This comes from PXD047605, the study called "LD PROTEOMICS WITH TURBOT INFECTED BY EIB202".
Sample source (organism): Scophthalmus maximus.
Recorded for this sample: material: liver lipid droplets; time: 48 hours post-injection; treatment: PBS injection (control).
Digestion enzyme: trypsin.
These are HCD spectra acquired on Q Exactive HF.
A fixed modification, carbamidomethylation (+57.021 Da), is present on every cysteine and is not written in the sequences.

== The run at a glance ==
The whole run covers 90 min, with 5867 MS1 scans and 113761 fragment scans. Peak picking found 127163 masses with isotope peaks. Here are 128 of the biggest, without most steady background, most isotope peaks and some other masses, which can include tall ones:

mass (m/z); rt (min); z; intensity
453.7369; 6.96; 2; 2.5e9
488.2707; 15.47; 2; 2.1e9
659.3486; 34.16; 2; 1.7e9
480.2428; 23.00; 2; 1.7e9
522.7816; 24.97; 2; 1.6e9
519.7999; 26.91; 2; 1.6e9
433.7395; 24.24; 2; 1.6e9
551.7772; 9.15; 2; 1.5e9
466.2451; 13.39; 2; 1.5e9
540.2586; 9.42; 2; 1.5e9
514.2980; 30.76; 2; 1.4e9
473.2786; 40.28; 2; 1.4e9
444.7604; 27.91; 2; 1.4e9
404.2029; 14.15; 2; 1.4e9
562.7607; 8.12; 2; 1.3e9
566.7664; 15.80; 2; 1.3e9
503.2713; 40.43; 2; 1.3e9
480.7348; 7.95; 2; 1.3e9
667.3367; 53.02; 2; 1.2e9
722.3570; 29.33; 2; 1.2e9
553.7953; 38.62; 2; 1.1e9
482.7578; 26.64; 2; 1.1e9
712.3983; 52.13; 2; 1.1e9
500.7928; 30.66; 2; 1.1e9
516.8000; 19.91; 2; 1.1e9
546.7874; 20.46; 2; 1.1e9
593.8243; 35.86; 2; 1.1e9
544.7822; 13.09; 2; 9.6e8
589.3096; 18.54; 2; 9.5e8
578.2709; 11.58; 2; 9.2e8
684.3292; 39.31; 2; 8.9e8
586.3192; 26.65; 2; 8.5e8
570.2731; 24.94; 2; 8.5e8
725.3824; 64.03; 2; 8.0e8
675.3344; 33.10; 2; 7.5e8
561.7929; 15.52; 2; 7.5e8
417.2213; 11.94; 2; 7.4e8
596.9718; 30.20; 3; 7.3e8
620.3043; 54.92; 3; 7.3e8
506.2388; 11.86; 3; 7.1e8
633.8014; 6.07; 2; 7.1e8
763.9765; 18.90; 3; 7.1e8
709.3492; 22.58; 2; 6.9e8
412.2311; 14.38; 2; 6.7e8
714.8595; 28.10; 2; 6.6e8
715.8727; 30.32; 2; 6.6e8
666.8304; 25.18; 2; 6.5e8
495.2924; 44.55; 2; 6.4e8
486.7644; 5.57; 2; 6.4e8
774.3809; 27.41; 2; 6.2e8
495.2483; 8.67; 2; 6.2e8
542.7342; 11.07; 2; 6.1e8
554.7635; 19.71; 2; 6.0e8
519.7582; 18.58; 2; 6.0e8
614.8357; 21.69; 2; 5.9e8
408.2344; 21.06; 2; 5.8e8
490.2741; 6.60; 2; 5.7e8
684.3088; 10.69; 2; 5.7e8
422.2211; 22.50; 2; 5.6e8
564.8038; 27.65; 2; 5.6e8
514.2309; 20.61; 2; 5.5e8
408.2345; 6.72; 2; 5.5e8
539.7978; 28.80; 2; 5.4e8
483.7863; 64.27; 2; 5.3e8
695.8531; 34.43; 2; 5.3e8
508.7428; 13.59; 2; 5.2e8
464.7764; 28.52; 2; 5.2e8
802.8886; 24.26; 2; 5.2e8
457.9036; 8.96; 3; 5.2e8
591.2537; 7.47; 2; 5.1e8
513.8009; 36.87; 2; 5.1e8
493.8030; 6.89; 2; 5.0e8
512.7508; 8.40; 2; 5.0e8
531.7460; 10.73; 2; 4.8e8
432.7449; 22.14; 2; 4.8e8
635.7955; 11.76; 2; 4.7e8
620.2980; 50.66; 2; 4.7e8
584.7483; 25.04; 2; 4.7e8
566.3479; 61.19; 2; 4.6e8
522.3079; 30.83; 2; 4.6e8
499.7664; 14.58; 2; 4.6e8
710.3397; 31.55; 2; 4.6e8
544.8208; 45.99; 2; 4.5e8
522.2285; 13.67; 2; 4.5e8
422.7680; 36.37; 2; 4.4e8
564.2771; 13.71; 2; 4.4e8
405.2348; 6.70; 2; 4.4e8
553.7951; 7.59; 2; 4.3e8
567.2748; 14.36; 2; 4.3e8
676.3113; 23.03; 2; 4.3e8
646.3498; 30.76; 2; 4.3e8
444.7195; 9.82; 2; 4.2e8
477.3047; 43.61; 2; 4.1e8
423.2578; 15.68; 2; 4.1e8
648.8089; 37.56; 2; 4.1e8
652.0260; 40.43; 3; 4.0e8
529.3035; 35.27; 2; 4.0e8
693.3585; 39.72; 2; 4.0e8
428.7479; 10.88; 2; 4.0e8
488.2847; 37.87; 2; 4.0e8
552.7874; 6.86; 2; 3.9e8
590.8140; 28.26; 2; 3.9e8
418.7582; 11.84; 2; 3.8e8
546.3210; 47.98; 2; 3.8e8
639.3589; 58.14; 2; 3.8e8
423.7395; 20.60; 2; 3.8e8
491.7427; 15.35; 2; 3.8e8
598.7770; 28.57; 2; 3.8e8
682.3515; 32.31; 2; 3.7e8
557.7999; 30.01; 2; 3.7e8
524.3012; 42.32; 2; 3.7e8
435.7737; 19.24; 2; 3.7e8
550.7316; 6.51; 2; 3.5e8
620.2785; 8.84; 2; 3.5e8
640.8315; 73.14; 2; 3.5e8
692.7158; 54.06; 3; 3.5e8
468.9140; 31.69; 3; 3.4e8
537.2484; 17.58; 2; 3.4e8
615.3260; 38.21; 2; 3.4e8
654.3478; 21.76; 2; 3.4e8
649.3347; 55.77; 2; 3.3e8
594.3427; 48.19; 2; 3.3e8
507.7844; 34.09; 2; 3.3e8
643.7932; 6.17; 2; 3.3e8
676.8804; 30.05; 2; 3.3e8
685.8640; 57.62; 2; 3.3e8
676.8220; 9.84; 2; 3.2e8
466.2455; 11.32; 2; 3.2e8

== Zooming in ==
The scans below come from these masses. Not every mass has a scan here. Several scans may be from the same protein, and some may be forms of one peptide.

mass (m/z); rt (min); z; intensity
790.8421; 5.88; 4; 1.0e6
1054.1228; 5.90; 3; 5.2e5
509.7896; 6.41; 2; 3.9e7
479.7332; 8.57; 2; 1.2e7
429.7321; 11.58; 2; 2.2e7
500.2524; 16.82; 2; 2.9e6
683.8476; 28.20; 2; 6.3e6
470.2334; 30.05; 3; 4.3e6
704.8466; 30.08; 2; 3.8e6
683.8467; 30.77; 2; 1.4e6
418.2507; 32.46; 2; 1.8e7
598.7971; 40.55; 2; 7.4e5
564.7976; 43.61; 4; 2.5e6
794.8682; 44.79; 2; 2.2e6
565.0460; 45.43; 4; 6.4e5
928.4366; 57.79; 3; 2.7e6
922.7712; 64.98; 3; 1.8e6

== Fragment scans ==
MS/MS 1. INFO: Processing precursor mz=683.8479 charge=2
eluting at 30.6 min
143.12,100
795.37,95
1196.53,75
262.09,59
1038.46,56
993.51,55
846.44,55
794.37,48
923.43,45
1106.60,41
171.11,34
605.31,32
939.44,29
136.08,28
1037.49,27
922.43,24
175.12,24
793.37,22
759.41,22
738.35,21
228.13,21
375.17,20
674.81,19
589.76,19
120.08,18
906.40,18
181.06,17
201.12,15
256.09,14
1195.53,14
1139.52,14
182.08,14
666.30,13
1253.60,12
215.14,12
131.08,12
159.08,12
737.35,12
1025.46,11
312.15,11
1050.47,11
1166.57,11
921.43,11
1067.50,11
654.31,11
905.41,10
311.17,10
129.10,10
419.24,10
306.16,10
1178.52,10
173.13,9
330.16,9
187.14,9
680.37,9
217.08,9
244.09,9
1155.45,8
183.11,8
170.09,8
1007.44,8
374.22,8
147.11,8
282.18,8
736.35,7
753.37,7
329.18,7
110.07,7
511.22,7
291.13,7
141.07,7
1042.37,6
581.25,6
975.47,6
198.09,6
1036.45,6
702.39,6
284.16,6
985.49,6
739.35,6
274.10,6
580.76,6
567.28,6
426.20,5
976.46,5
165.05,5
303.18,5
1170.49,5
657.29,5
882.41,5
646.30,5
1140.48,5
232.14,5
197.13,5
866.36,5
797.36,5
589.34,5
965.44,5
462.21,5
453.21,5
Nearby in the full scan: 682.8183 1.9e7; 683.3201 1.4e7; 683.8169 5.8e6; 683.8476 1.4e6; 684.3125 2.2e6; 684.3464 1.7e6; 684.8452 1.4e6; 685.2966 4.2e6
Labelled peaks:
120.08  imm. F
129.10  y1-18
147.11  y1
173.13  a2
183.11  b2-18
201.12  b2
282.18  b3-18
567.28  y5
654.31  y6
736.35  y7-17
753.37  y7
882.41  y8
921.43  y9-18
939.44  y9
1050.47  y10-17
1067.50  y10
1166.57  y11
1253.60  y12
Suggested sequence: LSVQGEVSTFN[Deamidated]GK
Probability correct: 0.80
Protein: Malectin domain-containing protein (mlec, A0A8D3B9F2), if the peptide is right

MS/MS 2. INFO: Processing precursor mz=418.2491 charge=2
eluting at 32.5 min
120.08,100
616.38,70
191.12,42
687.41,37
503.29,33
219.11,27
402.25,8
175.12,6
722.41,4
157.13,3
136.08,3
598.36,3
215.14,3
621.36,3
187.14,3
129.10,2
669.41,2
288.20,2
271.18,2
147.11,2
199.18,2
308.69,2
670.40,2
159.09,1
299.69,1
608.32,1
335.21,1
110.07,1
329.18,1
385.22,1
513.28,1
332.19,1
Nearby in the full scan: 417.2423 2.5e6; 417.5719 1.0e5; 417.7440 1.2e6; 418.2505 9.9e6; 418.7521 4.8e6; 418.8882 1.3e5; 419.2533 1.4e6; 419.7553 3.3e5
Labelled peaks:
120.08  imm. F
175.12  y1
187.14  internal LT-28
191.12  a2
215.14  internal LT
219.11  b2
271.18  y2-17
288.20  y2
299.69  y5-18^2
308.69  y5^2
329.18  internal LTN
332.19  b3
335.21  y6-18^2
385.22  y3-17
402.25  y3
503.29  y4
598.36  y5-18
616.38  y5
669.41  y6-18
687.41  y6
Suggested sequence: FALTNLR selected as M+1
Probability correct: 0.90
Other possibilities: LTVEFVK, probability 0.05
Protein: Putative cytochrome P450 2K4-like (SMAX5B_000077, A0A2U9CUV9)

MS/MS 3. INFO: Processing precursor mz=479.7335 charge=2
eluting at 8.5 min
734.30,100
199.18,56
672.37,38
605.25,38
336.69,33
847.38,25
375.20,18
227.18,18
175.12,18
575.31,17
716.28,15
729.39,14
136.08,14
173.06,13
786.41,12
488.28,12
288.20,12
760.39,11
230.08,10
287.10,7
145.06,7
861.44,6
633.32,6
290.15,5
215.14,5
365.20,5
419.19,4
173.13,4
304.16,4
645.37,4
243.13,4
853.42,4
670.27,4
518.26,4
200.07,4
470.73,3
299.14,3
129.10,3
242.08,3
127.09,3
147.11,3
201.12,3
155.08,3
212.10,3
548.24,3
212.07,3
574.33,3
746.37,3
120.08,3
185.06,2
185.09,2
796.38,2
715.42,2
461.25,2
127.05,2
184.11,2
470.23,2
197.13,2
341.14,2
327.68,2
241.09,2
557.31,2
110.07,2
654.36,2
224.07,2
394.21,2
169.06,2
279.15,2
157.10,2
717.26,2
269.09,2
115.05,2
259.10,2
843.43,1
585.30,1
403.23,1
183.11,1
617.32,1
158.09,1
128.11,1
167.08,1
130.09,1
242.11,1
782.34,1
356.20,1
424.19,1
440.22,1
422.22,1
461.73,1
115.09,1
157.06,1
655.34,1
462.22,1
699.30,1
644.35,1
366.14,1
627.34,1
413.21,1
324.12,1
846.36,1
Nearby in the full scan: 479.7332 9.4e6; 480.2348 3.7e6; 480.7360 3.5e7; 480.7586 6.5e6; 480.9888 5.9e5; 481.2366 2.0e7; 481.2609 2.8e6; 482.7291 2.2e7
Labelled peaks:
145.06  a2
158.09  y1-17
173.06  b2
175.12  y1
212.07  b3-18
212.10  internal GGP
230.08  b3
242.11  internal GPS
259.10  a4
269.09  b4-18
279.15  y5-18^2
287.10  b4
304.16  y2
327.68  y6-18^2
336.69  y6^2
356.20  y7-18^2
365.20  y7^2
366.14  b5-18
375.20  y3
413.21  y9-18^2
422.22  y9^2
470.73  precursor-18^2
488.28  y4
557.31  y5-18
575.31  y5
654.36  y6-18
655.34  y6-17
672.37  y6
729.39  y7
786.41  y8
843.43  y9
Suggested sequence: DGGGPSLAER
Probability correct: 0.99
Protein: Malectin domain-containing protein (mlec, A0A8D3B9F2)

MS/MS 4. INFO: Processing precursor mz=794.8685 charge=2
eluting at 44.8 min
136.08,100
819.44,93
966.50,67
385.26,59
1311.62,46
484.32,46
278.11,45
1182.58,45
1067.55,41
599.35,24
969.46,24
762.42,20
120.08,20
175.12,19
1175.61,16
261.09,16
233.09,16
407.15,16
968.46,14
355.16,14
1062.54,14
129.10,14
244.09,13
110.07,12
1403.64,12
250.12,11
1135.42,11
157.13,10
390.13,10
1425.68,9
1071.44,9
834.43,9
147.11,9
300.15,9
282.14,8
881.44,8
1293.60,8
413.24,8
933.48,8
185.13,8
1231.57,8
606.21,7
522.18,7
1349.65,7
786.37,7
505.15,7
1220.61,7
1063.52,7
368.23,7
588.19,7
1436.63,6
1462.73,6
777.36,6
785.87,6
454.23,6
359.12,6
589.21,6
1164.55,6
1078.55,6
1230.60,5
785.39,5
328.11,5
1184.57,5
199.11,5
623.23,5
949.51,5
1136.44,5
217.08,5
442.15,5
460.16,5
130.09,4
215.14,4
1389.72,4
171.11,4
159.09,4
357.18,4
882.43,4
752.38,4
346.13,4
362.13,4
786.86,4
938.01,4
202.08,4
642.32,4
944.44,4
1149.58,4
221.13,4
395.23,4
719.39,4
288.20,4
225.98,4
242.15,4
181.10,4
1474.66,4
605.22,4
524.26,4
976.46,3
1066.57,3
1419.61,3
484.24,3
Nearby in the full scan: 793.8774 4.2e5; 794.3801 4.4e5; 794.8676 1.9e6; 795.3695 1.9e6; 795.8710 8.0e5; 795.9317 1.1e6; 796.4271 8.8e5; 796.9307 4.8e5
Labelled peaks:
120.08  imm. F
136.08  imm. Y
175.12  y1
217.08  internal DT
244.09  internal NE
250.12  a2
261.09  b2-17
278.11  b2
288.20  y2
359.12  internal NED
368.23  y3-17
385.26  y3
390.13  b3-17
407.15  b3
484.32  y4
505.15  b4-17
522.18  b4
599.35  y5
605.22  b5-18
606.21  b5-17
623.23  b5
762.42  y6
819.44  y7
966.50  y8
1067.55  y9
1182.58  y10
1293.60  y11-18
1311.62  y11
Suggested sequence: YNEDTFGYDVPIR
Probability correct: 0.99
Protein: Malectin domain-containing protein (mlec, A0A8D3B9F2)

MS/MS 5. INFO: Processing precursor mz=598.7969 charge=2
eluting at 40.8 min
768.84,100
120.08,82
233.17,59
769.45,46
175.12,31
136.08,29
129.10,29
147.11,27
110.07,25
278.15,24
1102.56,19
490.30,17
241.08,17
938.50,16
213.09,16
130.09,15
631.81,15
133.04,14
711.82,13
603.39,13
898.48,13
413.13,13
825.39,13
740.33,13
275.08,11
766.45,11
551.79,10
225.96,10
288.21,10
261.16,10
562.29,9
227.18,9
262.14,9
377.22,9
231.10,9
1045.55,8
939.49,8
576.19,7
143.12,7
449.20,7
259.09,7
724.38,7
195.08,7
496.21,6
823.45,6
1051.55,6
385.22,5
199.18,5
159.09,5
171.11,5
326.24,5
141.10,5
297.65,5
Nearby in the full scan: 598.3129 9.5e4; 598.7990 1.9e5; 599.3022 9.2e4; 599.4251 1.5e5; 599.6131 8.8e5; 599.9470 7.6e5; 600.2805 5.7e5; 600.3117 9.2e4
Labelled peaks:
129.10  y1-18
130.09  y1-17
136.08  imm. Y
147.11  y1
231.10  a2
241.08  b2-18
259.09  b2
278.15  y2
326.24  internal ILV
377.22  y3
413.13  b4-18
449.20  internal GDYI
490.30  y4
576.19  b5-18
603.39  y5
766.45  y6
938.50  y8
Suggested sequence: EEGDYILVMK
Probability correct: 0.99
Protein: Malectin domain-containing protein (mlec, A0A8D3B9F2)

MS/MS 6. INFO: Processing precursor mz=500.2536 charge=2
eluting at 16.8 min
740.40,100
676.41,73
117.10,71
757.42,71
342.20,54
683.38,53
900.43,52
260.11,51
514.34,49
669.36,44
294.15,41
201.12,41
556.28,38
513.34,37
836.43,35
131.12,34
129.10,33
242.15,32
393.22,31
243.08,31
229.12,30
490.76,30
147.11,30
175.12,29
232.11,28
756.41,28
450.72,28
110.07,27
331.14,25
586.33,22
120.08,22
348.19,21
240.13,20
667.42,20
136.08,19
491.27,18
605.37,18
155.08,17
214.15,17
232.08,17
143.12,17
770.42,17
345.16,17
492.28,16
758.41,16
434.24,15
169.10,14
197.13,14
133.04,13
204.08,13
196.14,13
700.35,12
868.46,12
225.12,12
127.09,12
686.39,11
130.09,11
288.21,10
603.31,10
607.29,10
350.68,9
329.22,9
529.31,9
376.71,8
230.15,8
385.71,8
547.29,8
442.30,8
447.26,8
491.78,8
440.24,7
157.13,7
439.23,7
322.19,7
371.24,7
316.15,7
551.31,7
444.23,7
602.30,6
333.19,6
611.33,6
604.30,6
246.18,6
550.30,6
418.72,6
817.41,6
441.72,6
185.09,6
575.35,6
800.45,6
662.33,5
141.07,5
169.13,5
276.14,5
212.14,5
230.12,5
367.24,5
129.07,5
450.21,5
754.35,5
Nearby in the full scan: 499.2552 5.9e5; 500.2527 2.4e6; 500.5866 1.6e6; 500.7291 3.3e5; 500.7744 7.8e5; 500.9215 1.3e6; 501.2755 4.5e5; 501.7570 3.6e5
Labelled peaks:
129.10  y1-18
130.09  y1-17
133.04  imm. C(cam)
136.08  imm. Y
147.11  y1
230.15  y2-64
232.11  a2
260.11  b2
276.14  y2-18
294.15  y2
331.14  b3
345.16  internal CAL
348.19  internal ALY
393.22  y3
418.72  y7-64^2
447.26  internal ALYV
450.72  y7^2
492.28  y4-64
556.28  y4
607.29  b5
669.36  y5
676.41  y6-64
740.40  y6
836.43  y7-64
900.43  y7
Suggested sequence: VCALYVM[Oxidation]K
Probability correct: 0.99
Protein: Malectin domain-containing protein (mlec, A0A8D3B9F2)
Probably co-isolated: DLSPGSAPVR, 2+, precursor 499.77. Ions: y1 175.12, b2 229.12, y3 371.24, y5 529.31, y6 586.33, y7 683.38, y8 770.42

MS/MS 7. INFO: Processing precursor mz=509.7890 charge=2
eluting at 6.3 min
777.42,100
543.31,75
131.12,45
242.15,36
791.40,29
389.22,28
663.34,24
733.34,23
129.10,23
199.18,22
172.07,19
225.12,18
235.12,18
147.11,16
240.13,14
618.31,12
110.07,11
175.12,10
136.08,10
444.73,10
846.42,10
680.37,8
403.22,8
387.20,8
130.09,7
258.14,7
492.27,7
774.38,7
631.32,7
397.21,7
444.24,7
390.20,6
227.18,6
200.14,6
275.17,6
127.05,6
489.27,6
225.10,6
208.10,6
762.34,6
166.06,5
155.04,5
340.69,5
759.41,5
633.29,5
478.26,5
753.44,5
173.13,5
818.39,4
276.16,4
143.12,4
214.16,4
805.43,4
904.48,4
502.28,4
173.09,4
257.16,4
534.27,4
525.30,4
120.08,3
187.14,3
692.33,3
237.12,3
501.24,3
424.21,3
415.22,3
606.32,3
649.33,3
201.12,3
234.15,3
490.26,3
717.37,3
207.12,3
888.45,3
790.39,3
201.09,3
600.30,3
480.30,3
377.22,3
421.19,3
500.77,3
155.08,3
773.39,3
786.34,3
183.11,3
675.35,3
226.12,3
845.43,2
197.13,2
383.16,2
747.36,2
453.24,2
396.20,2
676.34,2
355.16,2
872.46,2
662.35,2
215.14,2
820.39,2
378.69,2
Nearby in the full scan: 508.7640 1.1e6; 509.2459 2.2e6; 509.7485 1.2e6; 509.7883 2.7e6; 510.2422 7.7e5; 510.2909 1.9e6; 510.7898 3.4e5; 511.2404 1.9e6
Labelled peaks:
110.07  imm. H
129.10  y1-18
130.09  y1-17
147.11  y1
155.08  internal PG
207.12  internal PH-28
214.16  a2
225.12  b2-17
235.12  internal PH
242.15  b2
258.14  y2-18
276.16  y2
340.69  y6^2
389.22  y7^2
397.21  internal PGLE
444.24  y8-18^2
444.73  y8-17^2
502.28  internal PHPGL
525.30  y5-18
543.31  y5
631.32  internal PHPGLE
663.34  y6-17
680.37  y6
759.41  y7-18
777.42  y7
872.46  b8
888.45  y8-17
Suggested sequence: LQPHPGLEK
Probability correct: 0.99
Protein: Malectin domain-containing protein (mlec, A0A8D3B9F2)

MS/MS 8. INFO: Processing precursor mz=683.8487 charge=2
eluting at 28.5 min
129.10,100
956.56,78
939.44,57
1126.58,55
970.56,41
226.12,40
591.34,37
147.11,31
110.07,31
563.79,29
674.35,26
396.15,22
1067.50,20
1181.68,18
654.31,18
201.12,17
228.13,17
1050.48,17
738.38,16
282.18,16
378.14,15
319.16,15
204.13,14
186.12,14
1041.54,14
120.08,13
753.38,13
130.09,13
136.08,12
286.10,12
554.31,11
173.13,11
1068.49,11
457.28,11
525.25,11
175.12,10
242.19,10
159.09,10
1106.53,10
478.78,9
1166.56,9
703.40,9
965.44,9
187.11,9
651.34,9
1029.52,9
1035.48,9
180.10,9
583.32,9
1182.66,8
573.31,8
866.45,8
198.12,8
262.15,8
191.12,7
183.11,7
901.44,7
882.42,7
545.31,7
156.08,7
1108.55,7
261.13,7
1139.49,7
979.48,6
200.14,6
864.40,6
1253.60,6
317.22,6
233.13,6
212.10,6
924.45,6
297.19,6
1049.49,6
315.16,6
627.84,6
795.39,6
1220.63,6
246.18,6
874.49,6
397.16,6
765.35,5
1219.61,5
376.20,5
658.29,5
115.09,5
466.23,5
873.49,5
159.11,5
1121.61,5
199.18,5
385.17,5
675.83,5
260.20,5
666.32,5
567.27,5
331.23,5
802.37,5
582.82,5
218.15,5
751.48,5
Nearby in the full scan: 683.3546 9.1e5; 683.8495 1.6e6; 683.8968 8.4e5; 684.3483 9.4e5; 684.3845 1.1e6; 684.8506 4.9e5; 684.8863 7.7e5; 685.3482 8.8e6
Labelled peaks:
120.08  imm. F
129.10  y1-18
130.09  y1-17
147.11  y1
173.13  a2
183.11  b2-18
186.12  y2-18
187.11  y2-17
201.12  b2
204.13  y2
282.18  b3-18
315.16  internal SVQ
319.16  y3
466.23  y4
525.25  y10-18^2
567.27  y5
654.31  y6
753.38  y7
864.40  y8-18
882.42  y8
939.44  y9
1049.49  y10-18
1050.48  y10-17
1067.50  y10
1166.56  y11
1253.60  y12
Suggested sequence: LSVQGEVSTFN[Deamidated]GK
Probability correct: 0.99
Protein: Malectin domain-containing protein (mlec, A0A8D3B9F2)

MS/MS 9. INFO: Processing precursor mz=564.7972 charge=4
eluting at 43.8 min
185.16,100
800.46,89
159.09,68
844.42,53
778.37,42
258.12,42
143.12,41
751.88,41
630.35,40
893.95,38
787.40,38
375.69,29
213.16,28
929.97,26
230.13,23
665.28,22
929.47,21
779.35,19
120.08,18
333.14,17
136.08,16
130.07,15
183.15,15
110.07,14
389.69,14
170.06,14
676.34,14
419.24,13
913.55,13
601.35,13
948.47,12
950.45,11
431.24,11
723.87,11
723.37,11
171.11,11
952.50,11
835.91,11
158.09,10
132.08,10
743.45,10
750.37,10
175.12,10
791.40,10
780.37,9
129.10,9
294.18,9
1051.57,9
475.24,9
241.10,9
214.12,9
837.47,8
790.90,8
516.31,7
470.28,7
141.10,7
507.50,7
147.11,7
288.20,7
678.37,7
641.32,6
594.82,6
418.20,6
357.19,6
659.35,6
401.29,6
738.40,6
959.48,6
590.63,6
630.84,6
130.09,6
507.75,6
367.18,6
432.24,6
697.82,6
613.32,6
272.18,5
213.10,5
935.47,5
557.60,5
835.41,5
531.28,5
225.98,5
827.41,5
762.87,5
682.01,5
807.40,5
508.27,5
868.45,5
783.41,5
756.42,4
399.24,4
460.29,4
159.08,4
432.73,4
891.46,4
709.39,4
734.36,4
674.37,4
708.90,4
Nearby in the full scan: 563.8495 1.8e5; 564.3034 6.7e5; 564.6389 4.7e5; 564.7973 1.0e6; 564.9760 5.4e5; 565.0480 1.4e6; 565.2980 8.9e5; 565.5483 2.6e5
Labelled peaks:
110.07  imm. H
120.08  imm. F
129.10  y1-18
130.09  y1-17
143.12  internal AV-28
147.11  y1
159.09  imm. W
171.11  internal AV
185.16  a2
213.16  b2
214.12  internal VN
230.13  internal WA-28
258.12  internal WA
294.18  y2
357.19  internal WAV
399.24  b3
419.24  y7^2
431.24  y3
470.28  b4
594.82  y10^2
601.35  y5
682.01  y19^3
723.37  y13^2
723.87  y13^2 isotope
738.40  y6
751.88  y14^2
787.40  y15^2
835.41  y16-18^2
835.91  y16-17^2
837.47  y7
844.42  y16^2
893.95  y17^2
929.47  y18^2
929.97  y18^2 isotope
935.47  y8-17
952.50  y8
1051.57  y9
Suggested sequence: VIWAVNAGGEAHVDVHGIHFK
Probability correct: 0.99
Protein: Malectin domain-containing protein (mlec, A0A8D3B9F2)
Probably co-isolated: FHHENIIGINDILR, 3+, precursor 564.31. Ions: y1 175.12, y2 288.20, y3 401.29, b5 665.28, y6 743.45, b6 778.37, y7 800.46, y8 913.55, b8 948.47

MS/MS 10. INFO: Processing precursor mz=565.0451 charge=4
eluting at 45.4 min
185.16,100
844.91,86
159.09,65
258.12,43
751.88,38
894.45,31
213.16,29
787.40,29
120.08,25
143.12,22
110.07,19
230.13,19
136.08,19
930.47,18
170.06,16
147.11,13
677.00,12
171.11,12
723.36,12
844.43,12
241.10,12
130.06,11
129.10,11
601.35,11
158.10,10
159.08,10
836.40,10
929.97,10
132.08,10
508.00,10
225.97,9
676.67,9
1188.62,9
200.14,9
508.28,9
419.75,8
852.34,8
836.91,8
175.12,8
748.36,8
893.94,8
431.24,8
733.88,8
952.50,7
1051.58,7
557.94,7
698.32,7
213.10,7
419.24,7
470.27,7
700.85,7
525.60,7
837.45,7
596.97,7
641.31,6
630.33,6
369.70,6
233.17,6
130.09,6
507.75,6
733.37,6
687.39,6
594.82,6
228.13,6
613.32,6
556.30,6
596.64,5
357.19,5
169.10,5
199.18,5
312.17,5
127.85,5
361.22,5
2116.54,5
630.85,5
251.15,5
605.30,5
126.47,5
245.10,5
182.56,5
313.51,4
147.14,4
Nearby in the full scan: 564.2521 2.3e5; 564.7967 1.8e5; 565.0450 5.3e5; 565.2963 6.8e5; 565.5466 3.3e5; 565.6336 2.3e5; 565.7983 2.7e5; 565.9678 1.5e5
Relative to scan 9, the neutral mass is about 0.99 Da heavier. Recurring here: scan 9's y5, y7^2, y8, y9, y10^2, y13^2, y14^2 and y15^2. Shifted by that mass, divided by the ion's charge: that scan's y16^2 to 844.91, y17^2 to 894.45, y18^2 to 929.97.
Labelled peaks:
110.07  imm. H
120.08  imm. F
129.10  y1-18
130.09  y1-17
143.12  internal AV-28
147.11  y1
159.09  imm. W
171.11  internal AV
185.16  a2
213.16  b2
230.13  internal WA-28
251.15  internal IH
258.12  internal WA
357.19  internal WAV
369.70  y6^2
419.24  y7^2
431.24  y3
470.27  b4
594.82  y10^2
596.64  y17^3
596.97  y17^3 isotope
601.35  y5
630.33  y11^2
723.36  y13^2
751.88  y14^2
787.40  y15^2
836.40  y16-17^2
844.91  y16^2
894.45  y17^2
929.97  y18^2
952.50  y8
1051.58  y9
1188.62  y10
Suggested sequence: VIWAVN[Deamidated]AGGEAHVDVHGIHFK
Probability correct: 0.95
Protein: Malectin domain-containing protein (mlec, A0A8D3B9F2)

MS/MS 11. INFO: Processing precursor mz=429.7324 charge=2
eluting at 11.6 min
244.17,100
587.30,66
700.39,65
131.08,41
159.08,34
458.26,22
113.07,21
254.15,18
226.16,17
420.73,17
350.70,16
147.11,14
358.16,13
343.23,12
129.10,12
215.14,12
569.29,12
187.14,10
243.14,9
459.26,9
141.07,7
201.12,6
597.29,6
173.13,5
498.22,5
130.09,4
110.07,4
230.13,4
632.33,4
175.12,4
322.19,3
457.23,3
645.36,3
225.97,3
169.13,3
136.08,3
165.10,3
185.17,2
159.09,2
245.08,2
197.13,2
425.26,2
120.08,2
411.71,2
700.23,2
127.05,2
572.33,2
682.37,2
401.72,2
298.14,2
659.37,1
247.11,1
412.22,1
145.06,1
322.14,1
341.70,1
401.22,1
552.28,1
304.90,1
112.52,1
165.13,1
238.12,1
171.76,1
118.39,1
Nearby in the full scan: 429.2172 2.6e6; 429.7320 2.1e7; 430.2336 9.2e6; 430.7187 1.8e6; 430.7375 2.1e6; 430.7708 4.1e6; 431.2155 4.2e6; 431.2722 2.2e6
Labelled peaks:
129.10  y1-18
130.09  y1-17
131.08  a2
141.07  b2-18
147.11  y1
159.08  b2
169.13  internal VP-28
187.14  internal TL-28
197.13  internal VP
215.14  internal TL
226.16  y2-18
243.14  internal LE
244.17  y2
245.08  internal ED
254.15  b3-18
341.70  y6-18^2
343.23  y3
350.70  y6^2
358.16  internal LED
401.22  y7^2
420.73  precursor-18^2
457.23  internal LEDV
458.26  y4
498.22  b5-18
569.29  y5-18
587.30  y5
597.29  b6-18
682.37  y6-18
700.39  y6
Suggested sequence: GTLEDVPK
Probability correct: 0.99
Protein: Malectin domain-containing protein (mlec, A0A8D3B9F2)

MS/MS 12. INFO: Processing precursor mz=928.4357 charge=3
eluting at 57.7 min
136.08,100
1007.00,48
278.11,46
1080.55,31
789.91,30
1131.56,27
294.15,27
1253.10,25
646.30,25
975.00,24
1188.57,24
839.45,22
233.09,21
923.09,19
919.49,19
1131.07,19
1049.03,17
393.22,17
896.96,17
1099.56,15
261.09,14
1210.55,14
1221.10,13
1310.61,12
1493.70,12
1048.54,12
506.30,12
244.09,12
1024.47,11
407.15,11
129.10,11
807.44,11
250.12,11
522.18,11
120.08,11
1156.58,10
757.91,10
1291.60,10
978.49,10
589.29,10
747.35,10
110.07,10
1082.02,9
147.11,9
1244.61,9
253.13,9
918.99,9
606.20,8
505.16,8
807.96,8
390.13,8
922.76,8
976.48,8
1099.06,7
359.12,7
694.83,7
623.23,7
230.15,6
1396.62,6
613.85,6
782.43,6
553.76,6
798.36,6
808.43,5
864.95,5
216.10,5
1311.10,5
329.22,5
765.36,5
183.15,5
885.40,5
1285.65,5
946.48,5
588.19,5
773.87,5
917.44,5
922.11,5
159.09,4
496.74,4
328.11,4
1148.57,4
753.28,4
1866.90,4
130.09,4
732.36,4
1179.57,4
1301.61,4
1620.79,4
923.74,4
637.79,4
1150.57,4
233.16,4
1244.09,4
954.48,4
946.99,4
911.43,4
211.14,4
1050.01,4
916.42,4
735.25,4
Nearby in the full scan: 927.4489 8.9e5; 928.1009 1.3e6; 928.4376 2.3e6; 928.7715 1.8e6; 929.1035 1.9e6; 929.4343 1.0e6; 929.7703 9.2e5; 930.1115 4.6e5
Labelled peaks:
120.08  imm. F
129.10  y1-18
130.09  y1-17
136.08  imm. Y
147.11  y1
183.15  internal PI-28
211.14  internal PI
216.10  internal NE-28
230.15  y2-64
244.09  internal NE
250.12  a2
261.09  b2-17
278.11  b2
294.15  y2
329.22  y3-64
359.12  internal NED
390.13  b3-17
393.22  y3
407.15  b3
505.16  b4-17
506.30  y4
522.18  b4
606.20  b5-17
623.23  b5
789.91  y13^2
807.44  y14-64^2
839.45  y14^2
896.96  y15^2
975.00  y17-64^2
978.49  y16^2
1007.00  y17^2
1048.54  y18-64^2
1080.55  y18^2
1099.06  y19-64^2
1099.56  y19-64^2 isotope
1131.07  y19^2
1156.58  y20-64^2
1179.57  y20-18^2
1188.57  y20^2
1221.10  y21-64^2
1244.09  y21-18^2
1253.10  y21^2
1301.61  y22-17^2
Suggested sequence: YNEDTFGYDVPIREEGDYILVM[Oxidation]K selected as M+1
Probability correct: 0.99
Protein: Malectin domain-containing protein (mlec, A0A8D3B9F2)

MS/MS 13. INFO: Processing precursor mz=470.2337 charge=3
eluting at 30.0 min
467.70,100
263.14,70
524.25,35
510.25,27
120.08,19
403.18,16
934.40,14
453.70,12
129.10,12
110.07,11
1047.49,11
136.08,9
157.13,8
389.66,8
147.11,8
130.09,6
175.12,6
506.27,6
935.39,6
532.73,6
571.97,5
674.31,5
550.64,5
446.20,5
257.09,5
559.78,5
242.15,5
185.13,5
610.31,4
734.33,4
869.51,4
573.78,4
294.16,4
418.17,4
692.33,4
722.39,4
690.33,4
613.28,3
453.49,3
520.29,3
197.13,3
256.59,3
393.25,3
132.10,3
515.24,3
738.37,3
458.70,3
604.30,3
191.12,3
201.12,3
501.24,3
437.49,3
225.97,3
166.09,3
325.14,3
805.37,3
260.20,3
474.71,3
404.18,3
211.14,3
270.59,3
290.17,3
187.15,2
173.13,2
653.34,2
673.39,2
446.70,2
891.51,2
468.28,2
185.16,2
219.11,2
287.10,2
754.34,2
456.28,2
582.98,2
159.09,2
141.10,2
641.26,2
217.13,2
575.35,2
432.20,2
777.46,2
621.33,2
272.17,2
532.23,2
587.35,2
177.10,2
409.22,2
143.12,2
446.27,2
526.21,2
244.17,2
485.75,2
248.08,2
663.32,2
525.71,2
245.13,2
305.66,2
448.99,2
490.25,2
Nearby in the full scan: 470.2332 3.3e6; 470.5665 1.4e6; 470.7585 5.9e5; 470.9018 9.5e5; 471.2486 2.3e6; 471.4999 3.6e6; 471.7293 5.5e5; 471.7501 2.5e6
Labelled peaks:
110.07  imm. H
120.08  imm. F
129.10  a2
166.09  y1
197.13  internal VP
245.13  y2-18
263.14  y2
294.16  b3
403.18  b8^2
458.70  b9-18^2
467.70  b9^2
515.24  b10-18^2
524.25  b10^2
573.78  b11^2
690.33  b7
934.40  b9
1047.49  b10
Suggested sequence: VGHSTAHDEIVPF
Probability correct: 0.99
Protein: Malectin domain-containing protein (mlec, A0A8D3B9F2)

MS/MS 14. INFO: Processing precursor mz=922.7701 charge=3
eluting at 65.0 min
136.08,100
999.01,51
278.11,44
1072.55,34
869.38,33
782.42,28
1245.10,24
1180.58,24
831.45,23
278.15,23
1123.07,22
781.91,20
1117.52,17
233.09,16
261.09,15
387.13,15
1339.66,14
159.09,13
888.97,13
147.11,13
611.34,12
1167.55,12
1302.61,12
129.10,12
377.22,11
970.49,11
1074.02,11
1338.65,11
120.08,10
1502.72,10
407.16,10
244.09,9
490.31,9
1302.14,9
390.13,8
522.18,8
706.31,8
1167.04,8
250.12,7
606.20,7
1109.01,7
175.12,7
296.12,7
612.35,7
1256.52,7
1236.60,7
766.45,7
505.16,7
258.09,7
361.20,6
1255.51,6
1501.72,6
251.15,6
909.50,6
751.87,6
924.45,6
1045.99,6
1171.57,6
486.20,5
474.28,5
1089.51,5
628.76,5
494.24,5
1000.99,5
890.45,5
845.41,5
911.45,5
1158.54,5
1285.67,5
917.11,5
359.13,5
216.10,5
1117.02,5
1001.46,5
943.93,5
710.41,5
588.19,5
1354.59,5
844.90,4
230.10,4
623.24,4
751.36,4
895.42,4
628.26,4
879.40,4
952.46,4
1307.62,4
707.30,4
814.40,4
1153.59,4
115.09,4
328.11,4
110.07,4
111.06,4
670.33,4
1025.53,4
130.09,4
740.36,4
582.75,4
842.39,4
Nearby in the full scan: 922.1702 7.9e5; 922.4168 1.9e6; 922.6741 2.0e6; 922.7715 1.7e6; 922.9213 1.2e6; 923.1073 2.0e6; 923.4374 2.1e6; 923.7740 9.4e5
Relative to scan 4, the neutral mass is about 1177.57 Da heavier. Recurring here: that scan's b2, b3, b4 and b5.
Labelled peaks:
120.08  imm. F
129.10  y1-18
130.09  y1-17
136.08  imm. Y
147.11  y1
216.10  internal NE-28
244.09  internal NE
250.12  a2
261.09  b2-17
278.11  b2
278.15  y2
377.22  y3
390.13  b3-17
407.16  b3
490.31  y4
505.16  b4-17
522.18  b4
606.20  b5-17
623.24  b5
766.45  y6
781.91  y13^2
782.42  y13^2 isotope
831.45  y14^2
888.97  y15^2
917.11  precursor-17^3
970.49  y16^2
999.01  y17^2
1072.55  y18^2
1123.07  y19^2
1171.57  y20-18^2
1180.58  y20^2
1236.60  y21-17^2
1302.14  y22^2
Suggested sequence: YNEDTFGYDVPIREEGDYILVMK
Probability correct: 0.99
Protein: Malectin domain-containing protein (mlec, A0A8D3B9F2)
Probably co-isolated: LHQDPDYPCEVVGSWNTWYGEQDQAVHLWR, 4+, precursor 922.17. Ions: y1 175.12, b2 251.15, y2 361.20, y3 474.28, b4 494.24, y4 611.34, b6 706.31, y5 710.41, b7 869.38, y7 909.50, b10 1255.51, y12 1501.72

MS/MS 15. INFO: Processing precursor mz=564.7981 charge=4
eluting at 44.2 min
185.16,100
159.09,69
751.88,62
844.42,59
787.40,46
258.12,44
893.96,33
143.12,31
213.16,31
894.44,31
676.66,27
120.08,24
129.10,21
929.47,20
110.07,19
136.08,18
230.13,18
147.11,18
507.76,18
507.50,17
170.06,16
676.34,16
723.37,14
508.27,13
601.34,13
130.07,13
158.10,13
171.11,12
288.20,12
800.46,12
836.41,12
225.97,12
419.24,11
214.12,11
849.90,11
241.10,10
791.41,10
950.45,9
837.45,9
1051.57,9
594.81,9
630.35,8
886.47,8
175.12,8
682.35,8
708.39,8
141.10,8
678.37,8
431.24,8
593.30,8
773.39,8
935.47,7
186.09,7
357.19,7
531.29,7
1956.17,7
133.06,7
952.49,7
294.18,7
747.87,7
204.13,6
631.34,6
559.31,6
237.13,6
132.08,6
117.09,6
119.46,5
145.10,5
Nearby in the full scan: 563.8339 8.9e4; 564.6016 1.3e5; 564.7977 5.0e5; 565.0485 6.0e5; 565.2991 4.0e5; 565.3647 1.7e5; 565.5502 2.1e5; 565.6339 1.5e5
The same precursor as scan 9 and at about the same time. Recurring here: scan 9's y9, y10^2, y13^2, y14^2, y15^2, y16^2, y17^2 and y18^2.
Labelled peaks:
110.07  imm. H
120.08  imm. F
129.10  y1-18
143.12  internal AV-28
147.11  y1
159.09  imm. W
171.11  internal AV
185.16  a2
186.09  internal NA
213.16  b2
214.12  internal VN
230.13  internal WA-28
258.12  internal WA
294.18  y2
357.19  internal WAV
419.24  y7^2
431.24  y3
594.81  y10^2
601.34  y5
723.37  y13^2
751.88  y14^2
787.40  y15^2
844.42  y16^2
893.96  y17^2
929.47  y18^2
935.47  y8-17
952.49  y8
1051.57  y9
Suggested sequence: VIWAVNAGGEAHVDVHGIHFK
Probability correct: 0.99
Protein: Malectin domain-containing protein (mlec, A0A8D3B9F2)

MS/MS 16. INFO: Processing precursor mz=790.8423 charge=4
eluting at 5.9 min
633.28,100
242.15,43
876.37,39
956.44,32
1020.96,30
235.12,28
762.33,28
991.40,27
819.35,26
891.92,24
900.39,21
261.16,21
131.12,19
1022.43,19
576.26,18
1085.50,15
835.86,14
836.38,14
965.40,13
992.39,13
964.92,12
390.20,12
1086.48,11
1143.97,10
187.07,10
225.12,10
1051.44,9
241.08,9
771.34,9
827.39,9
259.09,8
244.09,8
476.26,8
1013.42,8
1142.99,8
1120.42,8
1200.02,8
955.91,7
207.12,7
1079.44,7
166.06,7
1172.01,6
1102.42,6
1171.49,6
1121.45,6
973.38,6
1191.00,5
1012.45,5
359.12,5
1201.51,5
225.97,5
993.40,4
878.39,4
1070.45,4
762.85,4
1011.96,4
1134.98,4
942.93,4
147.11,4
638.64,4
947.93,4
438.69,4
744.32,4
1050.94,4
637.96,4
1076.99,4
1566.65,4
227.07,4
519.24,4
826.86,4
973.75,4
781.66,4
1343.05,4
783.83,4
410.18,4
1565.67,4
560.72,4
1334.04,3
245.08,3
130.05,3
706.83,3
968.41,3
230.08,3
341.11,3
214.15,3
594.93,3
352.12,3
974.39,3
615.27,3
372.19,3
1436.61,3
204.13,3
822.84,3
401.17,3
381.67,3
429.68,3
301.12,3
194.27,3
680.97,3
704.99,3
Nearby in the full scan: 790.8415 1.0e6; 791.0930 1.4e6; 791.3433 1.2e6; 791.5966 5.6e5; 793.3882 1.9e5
Labelled peaks:
147.11  y1
187.07  internal GE
204.13  y2
207.12  internal PH-28
214.15  a2
225.12  b2-17
227.07  internal ED-18
230.08  internal DGG
235.12  internal PH
241.08  internal EE-18
242.15  b2
244.09  internal GGE
245.08  internal ED
259.09  internal EE
261.16  y3
359.12  internal EDGG
372.19  y4-18
381.67  y8^2
390.20  y4
401.17  y9-18^2
410.18  y9^2
429.68  y10-18^2
438.69  y10^2
476.26  b4
519.24  y5
560.72  y12^2
576.26  y6
615.27  y7-18
633.28  y7
637.96  b16^3
680.97  b17^3
744.32  y8-18
762.33  y8
819.35  y9
827.39  b14^2
876.37  y10
891.92  b15^2
947.93  b16-17^2
956.44  b16^2
973.38  y11-18
973.75  y27^3
991.40  y11
1011.96  b17-18^2
1012.45  b17-17^2
1020.96  b17^2
1076.99  b18-17^2
1085.50  b18^2
1102.42  y12-18
1120.42  y12
1142.99  b19^2
1171.49  b20^2
1191.00  b21-18^2
1200.02  b21^2
1334.04  y25-18^2
1343.05  y25^2
Suggested sequence: LQPHPGLEKHEEEEEEEEDGGEGGEEGGK
Probability correct: 0.99
Protein: Malectin domain-containing protein (mlec, A0A8D3B9F2)

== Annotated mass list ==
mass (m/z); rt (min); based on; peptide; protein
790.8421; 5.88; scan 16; LQPHPGLEKHEEEEEEEEDGGEGGEEGGK; mlec
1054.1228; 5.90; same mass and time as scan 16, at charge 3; LQPHPGLEKHEEEEEEEEDGGEGGEEGGK; mlec
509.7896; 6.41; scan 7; LQPHPGLEK; mlec
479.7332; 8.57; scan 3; DGGGPSLAER; mlec
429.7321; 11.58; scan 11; GTLEDVPK; mlec
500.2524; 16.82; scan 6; VCALYVM[Oxidation]K; mlec
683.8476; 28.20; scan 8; LSVQGEVSTFN[Deamidated]GK; mlec
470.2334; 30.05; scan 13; VGHSTAHDEIVPF; mlec
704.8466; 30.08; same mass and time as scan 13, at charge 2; VGHSTAHDEIVPF; mlec
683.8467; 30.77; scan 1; LSVQGEVSTFN[Deamidated]GK (uncertain); mlec, if the peptide is right
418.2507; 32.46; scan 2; FALTNLR selected as M+1; Putative cytochrome P450 2K4-like (A0A2U9CUV9)
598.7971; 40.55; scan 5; EEGDYILVMK; mlec
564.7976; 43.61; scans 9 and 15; VIWAVNAGGEAHVDVHGIHFK; mlec
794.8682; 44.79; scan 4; YNEDTFGYDVPIR; mlec
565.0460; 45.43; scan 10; VIWAVN[Deamidated]AGGEAHVDVHGIHFK; mlec
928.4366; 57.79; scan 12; YNEDTFGYDVPIREEGDYILVM[Oxidation]K selected as M+1; mlec
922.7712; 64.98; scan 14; YNEDTFGYDVPIREEGDYILVMK; mlec

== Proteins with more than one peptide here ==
- Scans 3, 4, 5, 6, 7, 8, 9, 10, 11, 12, 13, 14, 15 and 16: 11 peptides of Malectin domain-containing protein (mlec, A0A8D3B9F2). These scans cover residues 31-61, 97-119, 152-164, 171-183 and 198-242 of its 291 residues. Scan 1 may belong here too.